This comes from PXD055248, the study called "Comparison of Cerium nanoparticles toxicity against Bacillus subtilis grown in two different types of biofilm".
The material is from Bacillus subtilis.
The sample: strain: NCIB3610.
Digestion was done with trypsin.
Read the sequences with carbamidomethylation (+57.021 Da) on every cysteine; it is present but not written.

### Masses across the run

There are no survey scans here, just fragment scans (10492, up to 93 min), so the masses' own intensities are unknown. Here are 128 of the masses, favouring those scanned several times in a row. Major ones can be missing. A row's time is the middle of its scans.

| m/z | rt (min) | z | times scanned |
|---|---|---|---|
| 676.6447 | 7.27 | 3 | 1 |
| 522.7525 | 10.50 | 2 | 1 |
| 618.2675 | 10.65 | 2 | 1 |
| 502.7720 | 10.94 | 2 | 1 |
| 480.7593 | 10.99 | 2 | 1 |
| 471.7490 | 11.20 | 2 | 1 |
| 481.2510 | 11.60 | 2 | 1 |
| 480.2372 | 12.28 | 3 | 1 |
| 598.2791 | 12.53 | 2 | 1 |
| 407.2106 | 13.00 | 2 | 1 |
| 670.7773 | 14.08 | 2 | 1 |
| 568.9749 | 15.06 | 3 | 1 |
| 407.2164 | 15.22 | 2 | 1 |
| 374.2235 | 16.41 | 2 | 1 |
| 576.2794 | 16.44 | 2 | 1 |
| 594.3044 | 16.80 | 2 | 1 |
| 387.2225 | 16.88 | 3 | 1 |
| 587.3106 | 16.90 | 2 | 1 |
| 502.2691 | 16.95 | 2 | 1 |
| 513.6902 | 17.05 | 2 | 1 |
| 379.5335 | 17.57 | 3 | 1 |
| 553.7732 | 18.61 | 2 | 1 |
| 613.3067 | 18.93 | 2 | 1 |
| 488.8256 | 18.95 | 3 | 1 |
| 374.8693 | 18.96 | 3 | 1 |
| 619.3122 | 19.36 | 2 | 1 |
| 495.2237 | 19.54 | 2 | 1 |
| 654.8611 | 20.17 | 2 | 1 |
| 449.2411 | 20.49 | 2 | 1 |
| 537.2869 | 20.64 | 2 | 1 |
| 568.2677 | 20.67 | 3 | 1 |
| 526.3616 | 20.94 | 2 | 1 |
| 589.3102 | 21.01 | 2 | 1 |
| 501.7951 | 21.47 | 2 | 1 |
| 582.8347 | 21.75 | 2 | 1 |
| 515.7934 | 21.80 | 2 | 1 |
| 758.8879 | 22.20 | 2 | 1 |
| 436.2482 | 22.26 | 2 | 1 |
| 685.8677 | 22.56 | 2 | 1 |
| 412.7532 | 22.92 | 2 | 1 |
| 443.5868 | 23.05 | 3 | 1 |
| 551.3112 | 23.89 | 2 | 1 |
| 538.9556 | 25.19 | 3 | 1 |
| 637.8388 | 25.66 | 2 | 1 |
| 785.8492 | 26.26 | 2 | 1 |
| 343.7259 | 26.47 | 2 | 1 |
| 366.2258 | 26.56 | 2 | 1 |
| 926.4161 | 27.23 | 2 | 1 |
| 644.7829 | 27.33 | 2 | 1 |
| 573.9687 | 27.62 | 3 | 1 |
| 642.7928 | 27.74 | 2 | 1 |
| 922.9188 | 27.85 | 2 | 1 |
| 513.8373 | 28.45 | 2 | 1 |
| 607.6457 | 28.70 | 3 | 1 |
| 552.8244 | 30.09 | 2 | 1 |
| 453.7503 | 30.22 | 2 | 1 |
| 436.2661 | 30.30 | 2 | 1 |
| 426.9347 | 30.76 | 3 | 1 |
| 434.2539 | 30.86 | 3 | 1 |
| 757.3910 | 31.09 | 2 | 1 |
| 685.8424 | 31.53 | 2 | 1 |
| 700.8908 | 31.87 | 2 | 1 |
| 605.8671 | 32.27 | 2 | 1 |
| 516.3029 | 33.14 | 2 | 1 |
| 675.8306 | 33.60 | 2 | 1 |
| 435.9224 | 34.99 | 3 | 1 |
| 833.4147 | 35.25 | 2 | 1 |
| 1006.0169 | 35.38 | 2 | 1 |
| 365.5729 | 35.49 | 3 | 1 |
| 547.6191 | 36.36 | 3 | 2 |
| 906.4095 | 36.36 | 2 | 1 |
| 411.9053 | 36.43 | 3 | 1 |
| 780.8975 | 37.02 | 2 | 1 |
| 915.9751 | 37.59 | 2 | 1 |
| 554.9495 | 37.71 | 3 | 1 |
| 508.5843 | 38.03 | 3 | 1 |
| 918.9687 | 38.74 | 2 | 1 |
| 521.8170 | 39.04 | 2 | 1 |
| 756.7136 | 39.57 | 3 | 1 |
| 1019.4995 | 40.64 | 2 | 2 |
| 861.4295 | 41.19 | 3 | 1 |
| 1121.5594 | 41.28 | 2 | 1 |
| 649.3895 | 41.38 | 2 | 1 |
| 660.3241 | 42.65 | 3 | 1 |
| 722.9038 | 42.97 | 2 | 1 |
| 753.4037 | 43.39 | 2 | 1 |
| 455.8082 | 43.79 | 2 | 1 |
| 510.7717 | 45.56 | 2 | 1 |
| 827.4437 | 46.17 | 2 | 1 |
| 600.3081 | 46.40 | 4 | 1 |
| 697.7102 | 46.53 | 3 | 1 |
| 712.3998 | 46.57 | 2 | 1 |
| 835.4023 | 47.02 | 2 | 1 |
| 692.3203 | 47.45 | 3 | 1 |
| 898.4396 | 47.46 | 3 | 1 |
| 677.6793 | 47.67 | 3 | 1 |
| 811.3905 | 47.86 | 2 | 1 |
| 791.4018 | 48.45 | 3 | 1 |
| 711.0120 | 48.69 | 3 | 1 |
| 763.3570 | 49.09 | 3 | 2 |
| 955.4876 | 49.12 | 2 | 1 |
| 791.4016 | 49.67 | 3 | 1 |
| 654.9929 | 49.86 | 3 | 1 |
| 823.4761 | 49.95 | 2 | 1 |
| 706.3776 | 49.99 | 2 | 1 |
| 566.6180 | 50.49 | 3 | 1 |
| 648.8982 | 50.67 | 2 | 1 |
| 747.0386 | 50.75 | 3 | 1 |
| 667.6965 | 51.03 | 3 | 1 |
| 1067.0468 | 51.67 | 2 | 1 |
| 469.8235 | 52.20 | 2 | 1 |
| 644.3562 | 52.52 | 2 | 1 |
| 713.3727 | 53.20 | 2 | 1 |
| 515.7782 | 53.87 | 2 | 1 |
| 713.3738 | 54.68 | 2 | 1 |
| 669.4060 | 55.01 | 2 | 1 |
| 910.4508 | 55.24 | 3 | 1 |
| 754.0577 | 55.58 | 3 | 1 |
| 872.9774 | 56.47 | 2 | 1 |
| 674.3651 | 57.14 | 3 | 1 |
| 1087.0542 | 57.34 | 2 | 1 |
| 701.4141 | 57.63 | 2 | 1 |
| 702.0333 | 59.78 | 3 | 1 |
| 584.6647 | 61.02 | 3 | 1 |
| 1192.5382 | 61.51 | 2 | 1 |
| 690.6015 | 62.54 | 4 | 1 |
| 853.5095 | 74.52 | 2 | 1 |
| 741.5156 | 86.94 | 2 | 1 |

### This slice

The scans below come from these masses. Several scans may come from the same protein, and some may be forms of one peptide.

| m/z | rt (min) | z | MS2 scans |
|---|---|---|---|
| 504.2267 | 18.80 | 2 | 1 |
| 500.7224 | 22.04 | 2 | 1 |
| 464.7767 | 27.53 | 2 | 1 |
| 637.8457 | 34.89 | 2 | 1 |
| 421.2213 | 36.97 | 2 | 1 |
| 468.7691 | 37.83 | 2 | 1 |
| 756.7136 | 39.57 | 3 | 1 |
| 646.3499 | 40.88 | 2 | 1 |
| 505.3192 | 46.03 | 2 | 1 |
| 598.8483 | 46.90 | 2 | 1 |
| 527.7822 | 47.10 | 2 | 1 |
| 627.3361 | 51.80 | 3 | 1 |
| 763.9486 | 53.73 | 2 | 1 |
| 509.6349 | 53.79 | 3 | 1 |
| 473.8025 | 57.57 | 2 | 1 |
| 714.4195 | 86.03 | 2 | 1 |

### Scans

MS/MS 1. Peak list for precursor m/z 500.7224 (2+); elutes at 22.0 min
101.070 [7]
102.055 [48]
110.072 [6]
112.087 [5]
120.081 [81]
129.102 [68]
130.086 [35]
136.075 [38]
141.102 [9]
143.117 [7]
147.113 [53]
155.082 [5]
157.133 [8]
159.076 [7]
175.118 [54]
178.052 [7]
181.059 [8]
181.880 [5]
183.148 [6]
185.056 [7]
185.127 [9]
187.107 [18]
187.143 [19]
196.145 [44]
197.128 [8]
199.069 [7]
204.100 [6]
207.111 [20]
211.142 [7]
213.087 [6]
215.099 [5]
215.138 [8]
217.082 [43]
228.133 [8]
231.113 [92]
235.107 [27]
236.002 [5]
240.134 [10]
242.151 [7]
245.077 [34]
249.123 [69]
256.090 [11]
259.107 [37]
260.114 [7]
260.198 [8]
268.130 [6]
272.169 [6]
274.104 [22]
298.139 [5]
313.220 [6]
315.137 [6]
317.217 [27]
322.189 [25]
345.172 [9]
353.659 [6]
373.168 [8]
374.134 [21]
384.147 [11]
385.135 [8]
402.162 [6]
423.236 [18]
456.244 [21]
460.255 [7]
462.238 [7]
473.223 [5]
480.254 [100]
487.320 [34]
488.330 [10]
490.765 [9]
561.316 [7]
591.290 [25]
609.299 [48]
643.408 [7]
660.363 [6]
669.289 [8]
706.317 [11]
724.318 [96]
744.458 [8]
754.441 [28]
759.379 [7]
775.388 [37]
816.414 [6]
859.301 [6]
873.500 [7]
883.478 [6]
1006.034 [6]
Fragment matches: {"102.055": "a1", "112.087": "immonium R-NH3", "120.081": "immonium F", "175.118": "y1", "249.123": "a2", "259.107": "b2-H2O", "322.189": "y2", "353.659": "y6-H2O^2", "374.134": "b3-H2O", "423.236": "y3", "462.238": "y4-H2O", "480.254": "y4", "591.290": "y5-H2O", "609.299": "y5", "706.317": "y6-H2O", "724.318": "y6"}
Suggested sequence: EFDEGTFR
ID confidence: firm, 99%
Source protein: Protein YloV (yloV, O34751)

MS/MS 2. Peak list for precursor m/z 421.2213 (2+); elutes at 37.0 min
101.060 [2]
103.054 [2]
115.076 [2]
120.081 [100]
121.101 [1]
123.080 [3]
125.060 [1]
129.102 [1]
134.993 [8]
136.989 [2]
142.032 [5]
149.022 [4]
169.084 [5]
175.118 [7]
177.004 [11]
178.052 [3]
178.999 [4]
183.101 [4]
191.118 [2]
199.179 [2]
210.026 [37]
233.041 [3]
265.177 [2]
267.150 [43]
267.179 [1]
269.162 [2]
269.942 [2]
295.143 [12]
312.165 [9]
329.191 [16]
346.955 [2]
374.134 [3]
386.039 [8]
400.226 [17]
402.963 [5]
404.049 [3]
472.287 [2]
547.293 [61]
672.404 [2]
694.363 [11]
Fragment matches: {"120.081": "immonium F", "175.118": "y1", "267.150": "a2", "295.143": "b2", "312.165": "y3-NH3", "329.191": "y3", "400.226": "y4", "547.293": "y5", "694.363": "y6"}
Suggested sequence: FFFAPGR
ID confidence: firm, 99%
Source protein: Galactokinase (galK, P39574)

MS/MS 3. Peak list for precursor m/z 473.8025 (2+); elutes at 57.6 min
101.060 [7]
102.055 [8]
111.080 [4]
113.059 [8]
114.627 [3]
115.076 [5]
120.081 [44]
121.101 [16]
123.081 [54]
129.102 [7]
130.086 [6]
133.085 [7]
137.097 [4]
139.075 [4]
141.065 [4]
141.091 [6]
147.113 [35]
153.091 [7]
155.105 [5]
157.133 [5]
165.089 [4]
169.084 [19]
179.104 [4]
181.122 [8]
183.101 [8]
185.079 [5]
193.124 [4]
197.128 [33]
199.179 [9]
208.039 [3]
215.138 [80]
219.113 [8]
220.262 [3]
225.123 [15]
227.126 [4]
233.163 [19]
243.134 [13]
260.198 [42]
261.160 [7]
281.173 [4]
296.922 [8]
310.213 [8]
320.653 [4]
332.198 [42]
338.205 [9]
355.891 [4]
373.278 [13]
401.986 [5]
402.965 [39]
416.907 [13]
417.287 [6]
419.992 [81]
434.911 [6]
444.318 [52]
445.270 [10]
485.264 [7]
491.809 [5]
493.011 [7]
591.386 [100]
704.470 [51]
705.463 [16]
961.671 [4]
Fragment matches: {"102.055": "a1", "120.081": "immonium F", "129.102": "y1-H2O", "130.086": "y1-NH3", "147.113": "y1", "215.138": "a2", "219.113": "internal FA", "225.123": "b2-H2O", "233.163": "internal IF-CO", "243.134": "b2", "260.198": "y2", "261.160": "internal IF", "332.198": "internal IFA", "338.205": "b3-H2O", "373.278": "y3", "444.318": "y4", "591.386": "y5", "704.470": "y6"}
Suggested sequence: ELIFAILK
ID confidence: firm, 99%
Source protein: Transcription termination factor Rho (rho, Q03222)

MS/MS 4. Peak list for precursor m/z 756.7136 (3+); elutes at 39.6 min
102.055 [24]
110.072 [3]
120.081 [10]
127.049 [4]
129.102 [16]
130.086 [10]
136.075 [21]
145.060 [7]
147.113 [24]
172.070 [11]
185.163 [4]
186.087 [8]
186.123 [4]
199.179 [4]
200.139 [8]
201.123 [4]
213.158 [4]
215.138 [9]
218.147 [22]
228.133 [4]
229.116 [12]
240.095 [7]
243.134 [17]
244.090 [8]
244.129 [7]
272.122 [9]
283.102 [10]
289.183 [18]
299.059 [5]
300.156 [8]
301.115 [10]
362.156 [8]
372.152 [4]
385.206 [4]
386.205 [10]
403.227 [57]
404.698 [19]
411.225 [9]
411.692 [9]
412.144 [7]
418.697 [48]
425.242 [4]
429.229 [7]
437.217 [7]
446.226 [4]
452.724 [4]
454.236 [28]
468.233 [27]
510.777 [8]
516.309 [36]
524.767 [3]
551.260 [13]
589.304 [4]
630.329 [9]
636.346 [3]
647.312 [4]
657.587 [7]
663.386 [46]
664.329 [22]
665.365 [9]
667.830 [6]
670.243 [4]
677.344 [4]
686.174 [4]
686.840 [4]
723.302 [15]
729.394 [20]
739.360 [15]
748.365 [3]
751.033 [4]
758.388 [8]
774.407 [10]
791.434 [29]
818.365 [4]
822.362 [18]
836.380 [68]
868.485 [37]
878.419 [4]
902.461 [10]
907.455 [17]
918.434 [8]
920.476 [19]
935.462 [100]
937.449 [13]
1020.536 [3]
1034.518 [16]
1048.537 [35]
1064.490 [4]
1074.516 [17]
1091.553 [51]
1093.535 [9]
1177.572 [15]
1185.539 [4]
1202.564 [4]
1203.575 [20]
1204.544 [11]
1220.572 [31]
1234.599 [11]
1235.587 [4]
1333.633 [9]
Fragment matches: -
Suggested sequence: unknown

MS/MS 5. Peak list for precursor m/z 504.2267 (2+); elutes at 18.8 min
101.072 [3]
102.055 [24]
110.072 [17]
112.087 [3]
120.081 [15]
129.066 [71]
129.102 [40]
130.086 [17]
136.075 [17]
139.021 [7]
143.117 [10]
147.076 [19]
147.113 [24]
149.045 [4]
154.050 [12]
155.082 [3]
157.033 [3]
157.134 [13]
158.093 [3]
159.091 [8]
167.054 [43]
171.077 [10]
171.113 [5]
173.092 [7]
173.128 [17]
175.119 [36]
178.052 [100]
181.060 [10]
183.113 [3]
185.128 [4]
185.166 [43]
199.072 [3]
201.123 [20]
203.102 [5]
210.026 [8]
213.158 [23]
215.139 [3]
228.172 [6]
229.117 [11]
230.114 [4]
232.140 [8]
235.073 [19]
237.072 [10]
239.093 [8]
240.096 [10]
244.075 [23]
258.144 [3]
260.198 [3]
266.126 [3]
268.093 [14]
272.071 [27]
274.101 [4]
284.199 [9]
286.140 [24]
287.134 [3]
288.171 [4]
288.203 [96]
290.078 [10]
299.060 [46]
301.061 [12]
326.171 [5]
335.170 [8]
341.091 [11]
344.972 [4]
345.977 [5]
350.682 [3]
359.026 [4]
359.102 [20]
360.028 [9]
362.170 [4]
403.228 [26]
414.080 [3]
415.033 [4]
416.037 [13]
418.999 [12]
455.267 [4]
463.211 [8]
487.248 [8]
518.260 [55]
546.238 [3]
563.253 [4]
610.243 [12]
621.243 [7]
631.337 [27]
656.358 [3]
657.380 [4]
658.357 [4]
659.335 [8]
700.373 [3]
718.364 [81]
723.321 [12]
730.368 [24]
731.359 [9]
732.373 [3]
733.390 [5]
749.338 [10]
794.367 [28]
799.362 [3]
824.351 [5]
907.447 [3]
Fragment matches: {"102.055": "a1", "112.087": "immonium R-NH3", "158.093": "y1-NH3", "175.119": "y1", "272.071": "b2-H2O", "288.203": "y2", "290.078": "b2", "350.682": "y6-H2O^2", "359.102": "b3-H2O", "403.228": "y3", "518.260": "y4", "631.337": "y5", "700.373": "y6-H2O", "718.364": "y6"}
Suggested sequence: ECSLDDIR
ID confidence: firm, 99%
Source protein: Galactokinase (galK, P39574)

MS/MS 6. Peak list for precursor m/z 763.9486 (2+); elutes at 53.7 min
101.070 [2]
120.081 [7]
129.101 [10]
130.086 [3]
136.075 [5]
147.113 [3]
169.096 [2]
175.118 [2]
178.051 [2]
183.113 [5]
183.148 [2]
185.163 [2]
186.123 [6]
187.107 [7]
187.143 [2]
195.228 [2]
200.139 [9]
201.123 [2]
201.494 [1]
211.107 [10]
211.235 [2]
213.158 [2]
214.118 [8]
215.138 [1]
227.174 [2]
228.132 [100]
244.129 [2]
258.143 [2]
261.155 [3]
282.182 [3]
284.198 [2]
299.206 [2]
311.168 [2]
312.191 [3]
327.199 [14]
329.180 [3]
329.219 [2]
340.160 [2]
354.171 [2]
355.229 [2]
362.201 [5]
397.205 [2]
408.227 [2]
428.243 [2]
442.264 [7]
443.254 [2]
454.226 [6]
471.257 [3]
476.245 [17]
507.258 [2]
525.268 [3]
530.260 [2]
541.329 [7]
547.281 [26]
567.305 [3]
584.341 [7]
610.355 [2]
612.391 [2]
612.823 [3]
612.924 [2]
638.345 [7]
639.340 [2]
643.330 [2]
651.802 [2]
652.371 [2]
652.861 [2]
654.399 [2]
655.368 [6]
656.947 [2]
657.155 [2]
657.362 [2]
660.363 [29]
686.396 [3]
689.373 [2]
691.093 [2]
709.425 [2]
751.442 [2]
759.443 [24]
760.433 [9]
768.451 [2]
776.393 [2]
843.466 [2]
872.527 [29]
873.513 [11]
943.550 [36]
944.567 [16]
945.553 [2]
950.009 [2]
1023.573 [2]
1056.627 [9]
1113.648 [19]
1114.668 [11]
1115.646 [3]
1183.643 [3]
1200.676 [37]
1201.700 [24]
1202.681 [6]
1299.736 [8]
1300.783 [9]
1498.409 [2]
Fragment matches: {"129.101": "y1-H2O", "130.086": "y1-NH3", "147.113": "y1", "169.096": "internal VS-H2O", "185.163": "internal LV-CO", "186.123": "internal NV-CO", "187.107": "internal VS", "200.139": "a2", "211.107": "b2-NH3", "213.158": "internal LV", "214.118": "internal NV", "228.132": "b2", "244.129": "y2-NH3", "258.143": "internal SGL", "261.155": "y2", "299.206": "a3", "327.199": "b3", "329.180": "internal SGLA", "355.229": "internal GLAL", "362.201": "y3", "397.205": "b4-NH3", "428.243": "y8-NH3^2", "454.226": "b5-NH3", "471.257": "b5", "476.245": "y4", "530.260": "y5-NH3", "547.281": "y5", "567.305": "b6-NH3", "584.341": "b6", "638.345": "b7-NH3", "643.330": "y6-NH3", "655.368": "b7", "660.363": "y6", "751.442": "b8-NH3", "759.443": "y7", "768.451": "b8", "872.527": "y8", "943.550": "y9", "1056.627": "y10", "1113.648": "y11", "1183.643": "y12-NH3", "1200.676": "y12", "1299.736": "y13"}
Suggested sequence: LNVSGLALVIANTNK
ID confidence: firm, 99%
Source protein: Galactokinase (galK, P39574)

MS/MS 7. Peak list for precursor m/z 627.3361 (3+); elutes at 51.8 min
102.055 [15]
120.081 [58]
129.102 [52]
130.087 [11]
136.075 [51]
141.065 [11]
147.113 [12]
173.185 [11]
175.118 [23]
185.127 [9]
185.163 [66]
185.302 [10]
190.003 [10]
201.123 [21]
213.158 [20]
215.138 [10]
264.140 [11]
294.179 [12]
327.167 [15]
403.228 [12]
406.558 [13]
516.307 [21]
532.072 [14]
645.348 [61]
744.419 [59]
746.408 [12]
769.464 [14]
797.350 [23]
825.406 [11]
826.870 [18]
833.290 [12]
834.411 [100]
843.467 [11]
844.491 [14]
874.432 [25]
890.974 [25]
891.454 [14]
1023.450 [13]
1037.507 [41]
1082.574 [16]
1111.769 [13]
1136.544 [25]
Fragment matches: {"102.055": "immonium E", "120.081": "immonium F", "136.075": "immonium Y", "175.118": "y1", "185.163": "a2", "213.158": "b2", "403.228": "y3", "516.307": "y4", "645.348": "y5", "744.419": "y6", "825.406": "y13-H2O^2", "834.411": "y13^2", "874.432": "b7", "890.974": "y14^2", "1037.507": "b8", "1136.544": "b9"}
Suggested sequence: VLFDRNEYVVELIDR
ID confidence: firm, 99%
Source protein: Uncharacterized protein YgxA (ygxA, Q04385)

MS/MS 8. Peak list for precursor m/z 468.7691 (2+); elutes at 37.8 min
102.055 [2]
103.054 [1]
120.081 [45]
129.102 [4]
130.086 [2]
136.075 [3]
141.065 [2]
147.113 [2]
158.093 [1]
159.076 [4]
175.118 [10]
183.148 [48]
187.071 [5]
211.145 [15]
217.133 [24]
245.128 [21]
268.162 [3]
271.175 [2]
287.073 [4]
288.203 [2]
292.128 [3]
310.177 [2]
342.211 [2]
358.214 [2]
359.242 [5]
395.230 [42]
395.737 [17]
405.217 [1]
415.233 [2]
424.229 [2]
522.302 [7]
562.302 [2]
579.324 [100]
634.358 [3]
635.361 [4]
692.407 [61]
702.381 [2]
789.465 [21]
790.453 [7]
Fragment matches: {"120.081": "immonium F", "136.075": "immonium Y", "158.093": "y1-NH3", "175.118": "y1", "183.148": "internal PI-CO", "211.145": "internal PI", "217.133": "a2", "245.128": "b2", "268.162": "internal PIG", "271.175": "y2-NH3", "288.203": "y2", "292.128": "internal GYA", "342.211": "y3-NH3", "358.214": "b3", "359.242": "y3", "395.230": "y7^2", "415.233": "b4", "522.302": "y4", "562.302": "y5-NH3", "579.324": "y5", "692.407": "y6", "789.465": "y7"}
Suggested sequence: FPIGYALR
ID confidence: firm, 99%
Source protein: DNA polymerase/3'-5' exonuclease PolX (polX, P94544)

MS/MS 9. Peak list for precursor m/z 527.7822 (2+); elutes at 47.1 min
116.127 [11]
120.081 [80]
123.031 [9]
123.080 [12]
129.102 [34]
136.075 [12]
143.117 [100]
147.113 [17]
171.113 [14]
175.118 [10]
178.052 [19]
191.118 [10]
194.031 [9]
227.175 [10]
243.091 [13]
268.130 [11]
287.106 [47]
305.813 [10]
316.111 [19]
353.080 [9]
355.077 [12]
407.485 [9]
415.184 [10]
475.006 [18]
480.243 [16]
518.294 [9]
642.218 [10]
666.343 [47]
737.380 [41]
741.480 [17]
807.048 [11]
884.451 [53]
Fragment matches: {"120.081": "immonium F", "129.102": "y1-H2O", "143.117": "a2", "147.113": "y1", "171.113": "b2", "480.243": "y4", "666.343": "y6", "737.380": "y7", "884.451": "y8"}
Suggested sequence: GIFASVFGEK
ID confidence: firm, 99%
Source protein: Galactokinase (galK, P39574)

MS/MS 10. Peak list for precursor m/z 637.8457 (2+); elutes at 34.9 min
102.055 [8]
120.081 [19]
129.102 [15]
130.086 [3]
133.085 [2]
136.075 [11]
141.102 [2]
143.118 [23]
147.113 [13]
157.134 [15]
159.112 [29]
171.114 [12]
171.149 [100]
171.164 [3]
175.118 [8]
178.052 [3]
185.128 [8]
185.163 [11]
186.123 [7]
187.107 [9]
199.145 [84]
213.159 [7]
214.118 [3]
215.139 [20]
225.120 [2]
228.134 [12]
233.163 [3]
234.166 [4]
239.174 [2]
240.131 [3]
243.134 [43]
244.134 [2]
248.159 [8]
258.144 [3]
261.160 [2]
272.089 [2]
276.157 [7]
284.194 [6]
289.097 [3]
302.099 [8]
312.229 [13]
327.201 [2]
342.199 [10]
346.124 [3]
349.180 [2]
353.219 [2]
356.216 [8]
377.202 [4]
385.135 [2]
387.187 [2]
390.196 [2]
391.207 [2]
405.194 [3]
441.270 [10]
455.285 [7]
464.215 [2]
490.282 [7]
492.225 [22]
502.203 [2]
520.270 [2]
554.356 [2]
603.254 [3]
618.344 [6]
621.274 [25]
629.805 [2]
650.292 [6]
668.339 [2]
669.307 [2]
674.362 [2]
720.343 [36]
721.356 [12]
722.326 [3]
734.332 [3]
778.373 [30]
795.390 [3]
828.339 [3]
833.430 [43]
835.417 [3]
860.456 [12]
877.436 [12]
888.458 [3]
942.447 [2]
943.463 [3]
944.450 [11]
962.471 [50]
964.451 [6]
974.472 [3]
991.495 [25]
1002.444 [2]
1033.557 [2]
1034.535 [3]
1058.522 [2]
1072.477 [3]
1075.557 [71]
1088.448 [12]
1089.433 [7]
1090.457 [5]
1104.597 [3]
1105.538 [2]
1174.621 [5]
Fragment matches: {"102.055": "immonium E", "129.102": "y1-H2O", "130.086": "y1-NH3", "143.118": "a2", "147.113": "y1", "171.114": "b2", "248.159": "y2", "284.194": "b3", "377.202": "y3", "490.282": "y4", "618.344": "y5", "778.373": "y6", "877.436": "y7", "974.472": "y8-NH3", "991.495": "y8"}
Suggested sequence: GLINVCQIETK
ID confidence: good, 90%
Source protein: Uncharacterized protein YgxA (ygxA, Q04385)
Apparently also in the isolation window: VVIELVESEEK, charge 2, m/z 637.35; its peaks: b2 199.145, y2 276.157, b3 312.229, y3 405.194, b4 441.270, y4 492.225, b5 554.356, y5 621.274, y6 720.343, y10 1174.621

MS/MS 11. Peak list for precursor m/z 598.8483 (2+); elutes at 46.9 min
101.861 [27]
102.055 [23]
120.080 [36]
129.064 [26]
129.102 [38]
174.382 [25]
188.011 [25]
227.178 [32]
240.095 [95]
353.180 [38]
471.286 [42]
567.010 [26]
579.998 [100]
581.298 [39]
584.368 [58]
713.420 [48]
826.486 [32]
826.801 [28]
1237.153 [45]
Fragment matches: {"102.055": "a1", "129.102": "y1-H2O", "240.095": "b2-H2O", "353.180": "b3-H2O", "471.286": "y4", "584.368": "y5", "713.420": "y6"}
Suggested sequence: EQLLELPNIK
ID confidence: good, 90%
Source protein: DNA polymerase/3'-5' exonuclease PolX (polX, P94544)

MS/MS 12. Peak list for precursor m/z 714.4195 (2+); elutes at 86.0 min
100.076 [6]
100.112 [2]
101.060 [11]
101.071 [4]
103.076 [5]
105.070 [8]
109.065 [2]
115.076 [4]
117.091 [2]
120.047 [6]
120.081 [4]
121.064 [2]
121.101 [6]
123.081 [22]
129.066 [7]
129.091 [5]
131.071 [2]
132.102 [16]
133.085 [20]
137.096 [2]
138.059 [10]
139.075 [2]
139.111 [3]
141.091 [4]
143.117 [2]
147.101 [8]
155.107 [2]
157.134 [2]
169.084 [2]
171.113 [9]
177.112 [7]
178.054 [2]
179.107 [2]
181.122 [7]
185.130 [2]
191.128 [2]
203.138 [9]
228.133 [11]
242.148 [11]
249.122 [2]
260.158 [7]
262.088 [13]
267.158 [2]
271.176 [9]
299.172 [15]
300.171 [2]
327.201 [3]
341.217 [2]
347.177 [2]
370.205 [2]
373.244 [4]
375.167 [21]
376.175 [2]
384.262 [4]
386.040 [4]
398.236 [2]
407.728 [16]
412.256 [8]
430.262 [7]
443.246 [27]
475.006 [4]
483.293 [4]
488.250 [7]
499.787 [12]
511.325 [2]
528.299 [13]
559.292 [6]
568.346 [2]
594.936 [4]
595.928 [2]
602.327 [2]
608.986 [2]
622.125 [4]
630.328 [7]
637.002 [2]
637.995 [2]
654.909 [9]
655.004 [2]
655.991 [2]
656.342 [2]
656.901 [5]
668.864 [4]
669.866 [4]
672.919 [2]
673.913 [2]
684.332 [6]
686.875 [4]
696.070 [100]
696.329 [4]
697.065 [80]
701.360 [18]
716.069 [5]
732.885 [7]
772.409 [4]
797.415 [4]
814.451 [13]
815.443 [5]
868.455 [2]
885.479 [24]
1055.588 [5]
Fragment matches: {"120.047": "a1", "132.102": "y1", "203.138": "y2", "228.133": "internal GLG", "242.148": "y3-H2O", "260.158": "y3", "262.088": "b2", "299.172": "internal GLGA", "327.201": "internal IAAA", "341.217": "internal NLI", "347.177": "a3", "373.244": "y4", "375.167": "b3", "412.256": "internal NLIA", "430.262": "y5", "488.250": "b4", "559.292": "b5", "602.327": "a6", "630.328": "b6", "684.332": "b7-NH3", "701.360": "b7", "797.415": "b8-NH3", "814.451": "b8", "868.455": "b9-NH3", "885.479": "b9", "1055.588": "b11"}
Suggested sequence: M(+15.99)NLIAAAIAIGLGAL
ID confidence: firm, 99%
Source protein: ATP synthase subunit c (atpE, P37815)

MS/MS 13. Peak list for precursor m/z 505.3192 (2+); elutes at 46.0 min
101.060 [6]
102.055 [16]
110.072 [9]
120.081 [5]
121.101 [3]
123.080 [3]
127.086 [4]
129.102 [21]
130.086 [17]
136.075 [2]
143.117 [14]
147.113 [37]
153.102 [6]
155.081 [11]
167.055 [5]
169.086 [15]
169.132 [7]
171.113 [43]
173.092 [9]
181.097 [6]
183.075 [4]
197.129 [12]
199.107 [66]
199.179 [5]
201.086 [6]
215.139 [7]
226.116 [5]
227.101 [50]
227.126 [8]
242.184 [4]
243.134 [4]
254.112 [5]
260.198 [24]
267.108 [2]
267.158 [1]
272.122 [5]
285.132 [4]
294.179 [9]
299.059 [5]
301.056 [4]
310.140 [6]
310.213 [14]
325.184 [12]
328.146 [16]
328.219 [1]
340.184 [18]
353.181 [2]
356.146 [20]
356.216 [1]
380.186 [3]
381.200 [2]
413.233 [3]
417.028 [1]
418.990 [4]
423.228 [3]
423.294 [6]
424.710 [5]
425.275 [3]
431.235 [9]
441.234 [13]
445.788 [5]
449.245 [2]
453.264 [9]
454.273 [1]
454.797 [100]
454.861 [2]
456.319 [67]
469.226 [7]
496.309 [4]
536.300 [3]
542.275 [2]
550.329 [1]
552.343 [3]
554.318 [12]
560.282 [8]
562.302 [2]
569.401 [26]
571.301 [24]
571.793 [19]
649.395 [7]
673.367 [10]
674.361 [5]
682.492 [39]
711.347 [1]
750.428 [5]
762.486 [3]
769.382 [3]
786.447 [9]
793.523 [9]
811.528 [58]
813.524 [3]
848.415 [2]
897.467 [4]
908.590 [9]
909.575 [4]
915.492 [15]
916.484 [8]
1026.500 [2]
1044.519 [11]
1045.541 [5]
Fragment matches: {"102.055": "immonium E", "129.102": "y1-H2O", "130.086": "y1-NH3", "147.113": "y1", "169.132": "internal PV-CO", "171.113": "a2", "181.097": "b2-H2O", "197.129": "internal PV", "199.107": "b2", "215.139": "internal EL-CO", "227.101": "internal PE", "243.134": "internal EL", "260.198": "y2", "310.140": "b3-H2O", "310.213": "internal LPV", "328.146": "b3", "340.184": "internal PEL", "356.216": "internal ELL", "423.228": "b4-H2O", "423.294": "internal LLPV", "441.234": "b4", "445.788": "y8-H2O^2", "454.797": "y8^2", "456.319": "y4", "496.309": "p-H2O^2", "536.300": "b5-H2O", "554.318": "b5", "569.401": "y5", "649.395": "internal PELLPV", "682.492": "y6", "750.428": "b7", "793.523": "y7-H2O", "811.528": "y7", "908.590": "y8"}
Suggested sequence: TPELLPVLK
ID confidence: firm, 99%
Source protein: Protein YloV (yloV, O34751)

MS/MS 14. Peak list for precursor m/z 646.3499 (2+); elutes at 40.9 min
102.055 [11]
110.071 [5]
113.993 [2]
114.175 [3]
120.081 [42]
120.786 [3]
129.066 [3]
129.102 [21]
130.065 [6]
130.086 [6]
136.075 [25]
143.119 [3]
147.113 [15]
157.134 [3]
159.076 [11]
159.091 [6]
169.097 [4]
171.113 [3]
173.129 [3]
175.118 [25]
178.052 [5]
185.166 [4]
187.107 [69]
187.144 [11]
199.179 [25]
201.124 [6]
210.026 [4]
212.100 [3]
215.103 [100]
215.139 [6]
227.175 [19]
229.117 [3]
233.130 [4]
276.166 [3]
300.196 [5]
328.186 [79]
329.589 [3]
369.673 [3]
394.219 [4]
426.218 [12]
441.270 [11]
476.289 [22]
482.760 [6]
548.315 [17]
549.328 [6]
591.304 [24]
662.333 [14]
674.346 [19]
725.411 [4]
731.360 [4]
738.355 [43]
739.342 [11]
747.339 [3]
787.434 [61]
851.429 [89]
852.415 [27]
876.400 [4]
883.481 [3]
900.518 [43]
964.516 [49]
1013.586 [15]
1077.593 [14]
Fragment matches: {"173.129": "internal SI-CO", "175.118": "y1", "187.107": "a2", "187.144": "internal IT-CO", "199.179": "internal II-CO", "201.124": "internal SI", "215.103": "b2", "215.139": "internal IT", "227.175": "internal II", "276.166": "y2", "300.196": "a3", "328.186": "b3", "369.673": "y6^2", "394.219": "y7-CH4SO^2", "426.218": "y7^2", "441.270": "b4", "476.289": "y4", "482.760": "y8^2", "591.304": "y5", "674.346": "y6-CH4SO", "738.355": "y6", "787.434": "y7-CH4SO", "851.429": "y7", "900.518": "y8-CH4SO", "964.516": "y8", "1077.593": "y9"}
Suggested sequence: DVIILM(+15.99)DSITR
ID confidence: firm, 99%
Source protein: Transcription termination factor Rho (rho, Q03222)

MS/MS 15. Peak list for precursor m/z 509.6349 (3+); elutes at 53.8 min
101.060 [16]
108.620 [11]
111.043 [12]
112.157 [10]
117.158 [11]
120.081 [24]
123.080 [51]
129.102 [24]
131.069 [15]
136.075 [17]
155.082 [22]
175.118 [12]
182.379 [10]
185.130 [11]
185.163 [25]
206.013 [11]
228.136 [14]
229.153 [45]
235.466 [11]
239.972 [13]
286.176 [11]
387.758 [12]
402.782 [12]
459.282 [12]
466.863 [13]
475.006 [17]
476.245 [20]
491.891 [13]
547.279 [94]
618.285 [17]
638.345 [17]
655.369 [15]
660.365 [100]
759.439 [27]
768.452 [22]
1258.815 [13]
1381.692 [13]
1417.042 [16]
Same neutral mass as scan 6, in a different charge state and at about the same time. Shared peaks include that scan's b2, b7, b8, y4, y5, y6 and y7.
Fragment matches: {"129.102": "y1-H2O", "228.136": "b2", "476.245": "y4", "547.279": "y5", "638.345": "b7-NH3", "655.369": "b7", "660.365": "y6", "759.439": "y7", "768.452": "b8"}
Suggested sequence: LNVSGLALVIANTNK
ID confidence: good, 90%
Source protein: Galactokinase (galK, P39574)

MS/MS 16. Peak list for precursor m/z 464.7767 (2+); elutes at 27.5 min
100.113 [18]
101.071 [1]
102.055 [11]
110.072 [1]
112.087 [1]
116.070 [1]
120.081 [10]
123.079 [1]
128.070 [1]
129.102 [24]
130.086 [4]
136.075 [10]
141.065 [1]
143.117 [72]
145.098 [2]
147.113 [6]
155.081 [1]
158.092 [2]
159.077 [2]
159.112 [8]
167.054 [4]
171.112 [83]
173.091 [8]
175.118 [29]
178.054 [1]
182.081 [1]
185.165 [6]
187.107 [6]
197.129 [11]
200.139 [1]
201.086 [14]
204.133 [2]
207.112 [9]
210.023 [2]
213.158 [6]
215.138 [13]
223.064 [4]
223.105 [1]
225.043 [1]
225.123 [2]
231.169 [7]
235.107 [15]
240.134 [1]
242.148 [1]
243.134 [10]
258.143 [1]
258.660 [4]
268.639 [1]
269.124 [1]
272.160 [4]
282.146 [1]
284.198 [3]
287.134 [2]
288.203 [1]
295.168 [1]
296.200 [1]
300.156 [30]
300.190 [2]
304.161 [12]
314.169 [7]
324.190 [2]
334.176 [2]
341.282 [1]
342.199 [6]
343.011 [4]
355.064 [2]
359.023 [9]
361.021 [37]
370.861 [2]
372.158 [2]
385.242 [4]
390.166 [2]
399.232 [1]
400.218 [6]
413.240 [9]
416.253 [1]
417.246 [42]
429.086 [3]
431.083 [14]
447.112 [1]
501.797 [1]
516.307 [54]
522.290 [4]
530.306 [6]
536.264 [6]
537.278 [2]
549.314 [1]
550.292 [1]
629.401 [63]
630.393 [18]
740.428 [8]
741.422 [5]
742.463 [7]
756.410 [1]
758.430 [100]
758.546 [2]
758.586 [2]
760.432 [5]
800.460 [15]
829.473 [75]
Fragment matches: {"102.055": "immonium E", "112.087": "immonium R-NH3", "143.117": "a2", "158.092": "y1-NH3", "171.112": "b2", "173.091": "internal AE-CO", "175.118": "y1", "185.165": "internal LV-CO", "201.086": "internal AE", "213.158": "internal LV", "215.138": "internal EL-CO", "225.123": "internal EL-H2O", "243.134": "internal EL", "258.660": "y4^2", "272.160": "a3", "282.146": "b3-H2O", "287.134": "y2-NH3", "300.156": "b3", "304.161": "y2", "314.169": "internal AEL", "324.190": "internal ELV-H2O", "342.199": "internal ELV", "385.242": "a4", "399.232": "y3-H2O", "400.218": "y3-NH3", "413.240": "b4", "417.246": "y3", "516.307": "y4", "629.401": "y5", "740.428": "y6-H2O", "741.422": "y6-NH3", "758.430": "y6", "829.473": "y7"}
Suggested sequence: VAELVLER
ID confidence: firm, 99%
Source protein: Transcription termination factor Rho (rho, Q03222)

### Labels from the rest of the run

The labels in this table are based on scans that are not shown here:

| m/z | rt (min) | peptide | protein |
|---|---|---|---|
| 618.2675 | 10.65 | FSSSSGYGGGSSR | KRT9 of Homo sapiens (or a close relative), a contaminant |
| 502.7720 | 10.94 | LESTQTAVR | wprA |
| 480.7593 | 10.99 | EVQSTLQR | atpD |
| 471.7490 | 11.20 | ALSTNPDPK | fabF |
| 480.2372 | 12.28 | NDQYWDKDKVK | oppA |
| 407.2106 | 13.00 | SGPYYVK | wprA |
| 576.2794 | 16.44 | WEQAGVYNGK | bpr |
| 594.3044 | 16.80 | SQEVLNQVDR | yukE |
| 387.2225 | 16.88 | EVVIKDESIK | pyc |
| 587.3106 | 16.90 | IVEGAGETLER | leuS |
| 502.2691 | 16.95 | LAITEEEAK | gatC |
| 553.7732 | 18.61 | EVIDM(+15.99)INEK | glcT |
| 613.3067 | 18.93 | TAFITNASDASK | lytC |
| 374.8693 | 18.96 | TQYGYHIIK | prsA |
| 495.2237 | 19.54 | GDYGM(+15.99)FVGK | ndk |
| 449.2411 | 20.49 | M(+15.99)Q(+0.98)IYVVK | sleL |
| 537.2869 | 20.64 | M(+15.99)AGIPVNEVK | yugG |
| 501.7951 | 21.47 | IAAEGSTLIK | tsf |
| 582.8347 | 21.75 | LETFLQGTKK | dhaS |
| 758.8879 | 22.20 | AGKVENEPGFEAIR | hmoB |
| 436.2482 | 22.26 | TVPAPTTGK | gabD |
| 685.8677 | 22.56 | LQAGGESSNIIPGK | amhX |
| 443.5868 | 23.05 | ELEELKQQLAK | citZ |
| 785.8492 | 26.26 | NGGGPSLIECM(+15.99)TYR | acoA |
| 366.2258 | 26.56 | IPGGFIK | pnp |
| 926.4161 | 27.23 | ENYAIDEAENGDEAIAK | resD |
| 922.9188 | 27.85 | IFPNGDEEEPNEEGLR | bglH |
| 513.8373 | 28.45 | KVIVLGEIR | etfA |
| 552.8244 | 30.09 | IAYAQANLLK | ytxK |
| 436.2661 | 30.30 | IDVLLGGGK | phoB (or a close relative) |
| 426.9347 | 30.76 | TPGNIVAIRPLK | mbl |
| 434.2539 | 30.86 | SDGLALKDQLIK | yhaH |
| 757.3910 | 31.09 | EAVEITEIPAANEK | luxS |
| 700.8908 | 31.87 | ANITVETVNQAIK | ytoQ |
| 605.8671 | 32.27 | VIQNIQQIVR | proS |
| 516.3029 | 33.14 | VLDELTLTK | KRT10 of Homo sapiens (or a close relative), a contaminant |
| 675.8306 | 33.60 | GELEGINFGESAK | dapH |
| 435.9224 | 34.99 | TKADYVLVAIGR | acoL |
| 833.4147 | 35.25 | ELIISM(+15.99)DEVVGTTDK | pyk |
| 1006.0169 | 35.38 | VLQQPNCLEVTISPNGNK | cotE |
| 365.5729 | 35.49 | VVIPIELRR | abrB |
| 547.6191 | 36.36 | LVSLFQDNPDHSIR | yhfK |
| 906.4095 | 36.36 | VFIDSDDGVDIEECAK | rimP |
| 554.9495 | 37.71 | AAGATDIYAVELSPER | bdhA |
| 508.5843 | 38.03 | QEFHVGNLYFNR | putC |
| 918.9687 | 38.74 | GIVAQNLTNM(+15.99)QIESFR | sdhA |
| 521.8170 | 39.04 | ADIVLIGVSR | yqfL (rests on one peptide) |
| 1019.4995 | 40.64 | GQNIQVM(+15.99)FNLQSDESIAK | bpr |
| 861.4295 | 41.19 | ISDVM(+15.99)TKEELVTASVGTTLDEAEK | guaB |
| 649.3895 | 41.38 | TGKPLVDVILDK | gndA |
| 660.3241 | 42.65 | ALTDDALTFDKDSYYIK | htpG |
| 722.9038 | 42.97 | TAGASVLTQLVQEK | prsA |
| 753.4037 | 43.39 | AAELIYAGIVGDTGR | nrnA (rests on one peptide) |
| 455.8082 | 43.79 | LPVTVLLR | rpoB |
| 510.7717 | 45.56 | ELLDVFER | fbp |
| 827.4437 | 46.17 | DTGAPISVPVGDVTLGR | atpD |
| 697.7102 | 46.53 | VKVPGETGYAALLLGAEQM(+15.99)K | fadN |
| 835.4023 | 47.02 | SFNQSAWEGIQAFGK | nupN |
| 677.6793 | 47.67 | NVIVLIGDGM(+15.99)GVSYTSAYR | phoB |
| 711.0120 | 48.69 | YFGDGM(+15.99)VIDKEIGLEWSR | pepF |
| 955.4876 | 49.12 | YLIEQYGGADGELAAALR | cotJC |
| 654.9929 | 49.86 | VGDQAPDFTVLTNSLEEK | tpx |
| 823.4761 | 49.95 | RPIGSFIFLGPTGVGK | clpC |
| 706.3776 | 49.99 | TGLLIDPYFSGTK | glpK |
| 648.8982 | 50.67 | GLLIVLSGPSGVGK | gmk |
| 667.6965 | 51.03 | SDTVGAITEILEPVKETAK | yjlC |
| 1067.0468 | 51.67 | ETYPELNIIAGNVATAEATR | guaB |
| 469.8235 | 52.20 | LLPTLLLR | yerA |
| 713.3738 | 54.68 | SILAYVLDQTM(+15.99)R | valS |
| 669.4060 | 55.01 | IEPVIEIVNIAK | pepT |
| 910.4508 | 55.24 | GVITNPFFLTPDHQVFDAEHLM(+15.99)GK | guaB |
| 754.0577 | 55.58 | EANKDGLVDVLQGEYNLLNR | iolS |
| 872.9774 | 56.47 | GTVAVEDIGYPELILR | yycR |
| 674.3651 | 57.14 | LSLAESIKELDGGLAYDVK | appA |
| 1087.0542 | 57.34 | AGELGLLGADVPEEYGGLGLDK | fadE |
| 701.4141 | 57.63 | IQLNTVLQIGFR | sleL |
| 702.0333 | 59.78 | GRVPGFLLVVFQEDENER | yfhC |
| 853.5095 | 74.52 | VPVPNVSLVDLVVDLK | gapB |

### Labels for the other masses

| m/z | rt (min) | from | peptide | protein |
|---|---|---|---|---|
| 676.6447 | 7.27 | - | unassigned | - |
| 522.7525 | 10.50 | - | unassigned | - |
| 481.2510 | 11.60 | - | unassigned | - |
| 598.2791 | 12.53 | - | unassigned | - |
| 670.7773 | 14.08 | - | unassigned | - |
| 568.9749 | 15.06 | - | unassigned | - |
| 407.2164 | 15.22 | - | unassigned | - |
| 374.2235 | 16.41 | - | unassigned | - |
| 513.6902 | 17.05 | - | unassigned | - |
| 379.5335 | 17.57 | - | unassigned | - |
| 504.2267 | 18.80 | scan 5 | ECSLDDIR | galK |
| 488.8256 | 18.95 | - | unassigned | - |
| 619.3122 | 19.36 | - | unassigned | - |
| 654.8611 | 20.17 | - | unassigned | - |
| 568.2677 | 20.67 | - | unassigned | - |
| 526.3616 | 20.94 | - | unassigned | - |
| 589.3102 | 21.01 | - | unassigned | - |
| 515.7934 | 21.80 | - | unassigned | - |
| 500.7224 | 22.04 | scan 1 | EFDEGTFR | yloV |
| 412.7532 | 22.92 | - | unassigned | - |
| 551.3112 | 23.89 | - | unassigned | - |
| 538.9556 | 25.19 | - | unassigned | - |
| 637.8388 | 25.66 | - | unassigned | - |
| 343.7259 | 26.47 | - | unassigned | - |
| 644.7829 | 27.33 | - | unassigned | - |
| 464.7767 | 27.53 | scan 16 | VAELVLER | rho |
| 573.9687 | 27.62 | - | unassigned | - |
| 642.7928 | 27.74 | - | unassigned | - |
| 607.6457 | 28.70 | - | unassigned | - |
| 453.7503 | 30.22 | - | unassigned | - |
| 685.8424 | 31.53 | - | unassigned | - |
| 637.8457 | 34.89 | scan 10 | GLINVCQIETK | ygxA |
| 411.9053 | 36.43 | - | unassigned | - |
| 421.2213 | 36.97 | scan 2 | FFFAPGR | galK |
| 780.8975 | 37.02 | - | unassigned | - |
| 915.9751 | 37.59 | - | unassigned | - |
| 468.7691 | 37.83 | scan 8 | FPIGYALR | polX |
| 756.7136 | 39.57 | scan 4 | unassigned | - |
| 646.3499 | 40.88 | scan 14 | DVIILM(+15.99)DSITR | rho |
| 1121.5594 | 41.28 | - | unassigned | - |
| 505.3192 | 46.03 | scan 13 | TPELLPVLK | yloV |
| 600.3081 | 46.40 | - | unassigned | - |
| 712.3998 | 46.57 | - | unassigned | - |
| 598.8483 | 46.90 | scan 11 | EQLLELPNIK | polX |
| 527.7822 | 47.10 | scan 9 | GIFASVFGEK | galK |
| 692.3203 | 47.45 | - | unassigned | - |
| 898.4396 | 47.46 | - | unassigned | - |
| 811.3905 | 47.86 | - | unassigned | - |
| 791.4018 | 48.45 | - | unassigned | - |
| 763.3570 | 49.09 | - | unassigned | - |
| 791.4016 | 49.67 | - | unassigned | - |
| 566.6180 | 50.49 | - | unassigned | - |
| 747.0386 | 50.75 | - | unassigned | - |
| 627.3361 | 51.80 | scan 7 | VLFDRNEYVVELIDR | ygxA |
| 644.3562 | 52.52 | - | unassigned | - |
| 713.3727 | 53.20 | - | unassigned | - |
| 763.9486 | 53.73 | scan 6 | LNVSGLALVIANTNK | galK |
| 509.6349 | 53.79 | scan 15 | LNVSGLALVIANTNK | galK |
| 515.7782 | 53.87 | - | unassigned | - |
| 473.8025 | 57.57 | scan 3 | ELIFAILK | rho |
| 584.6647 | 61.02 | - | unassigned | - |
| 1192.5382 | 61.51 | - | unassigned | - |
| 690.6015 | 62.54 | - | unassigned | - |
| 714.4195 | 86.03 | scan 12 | M(+15.99)NLIAAAIAIGLGAL | atpE |
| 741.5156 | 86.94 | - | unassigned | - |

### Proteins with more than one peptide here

- Scans 1 and 13: 2 peptides of Protein YloV (yloV, O34751). These scans cover residues 172-180 and 256-263 of its 553 residues.
- Scans 2, 5, 6, 9 and 15: 4 peptides of Galactokinase (galK, P39574). These scans cover residues 7-16, 21-27, 77-84 and 201-215 of its 390 residues.
- Scans 3, 14 and 16: 3 peptides of Transcription termination factor Rho (rho, Q03222). These scans cover residues 36-43, 241-248 and 258-268 of its 427 residues.
- Scans 7 and 10: 2 peptides of Uncharacterized protein YgxA (ygxA, Q04385). These scans cover residues 95-109 and 265-275 of its 294 residues.
- Scans 8 and 11: 2 peptides of DNA polymerase/3'-5' exonuclease PolX (polX, P94544). These scans cover residues 153-160 and 208-217 of its 570 residues.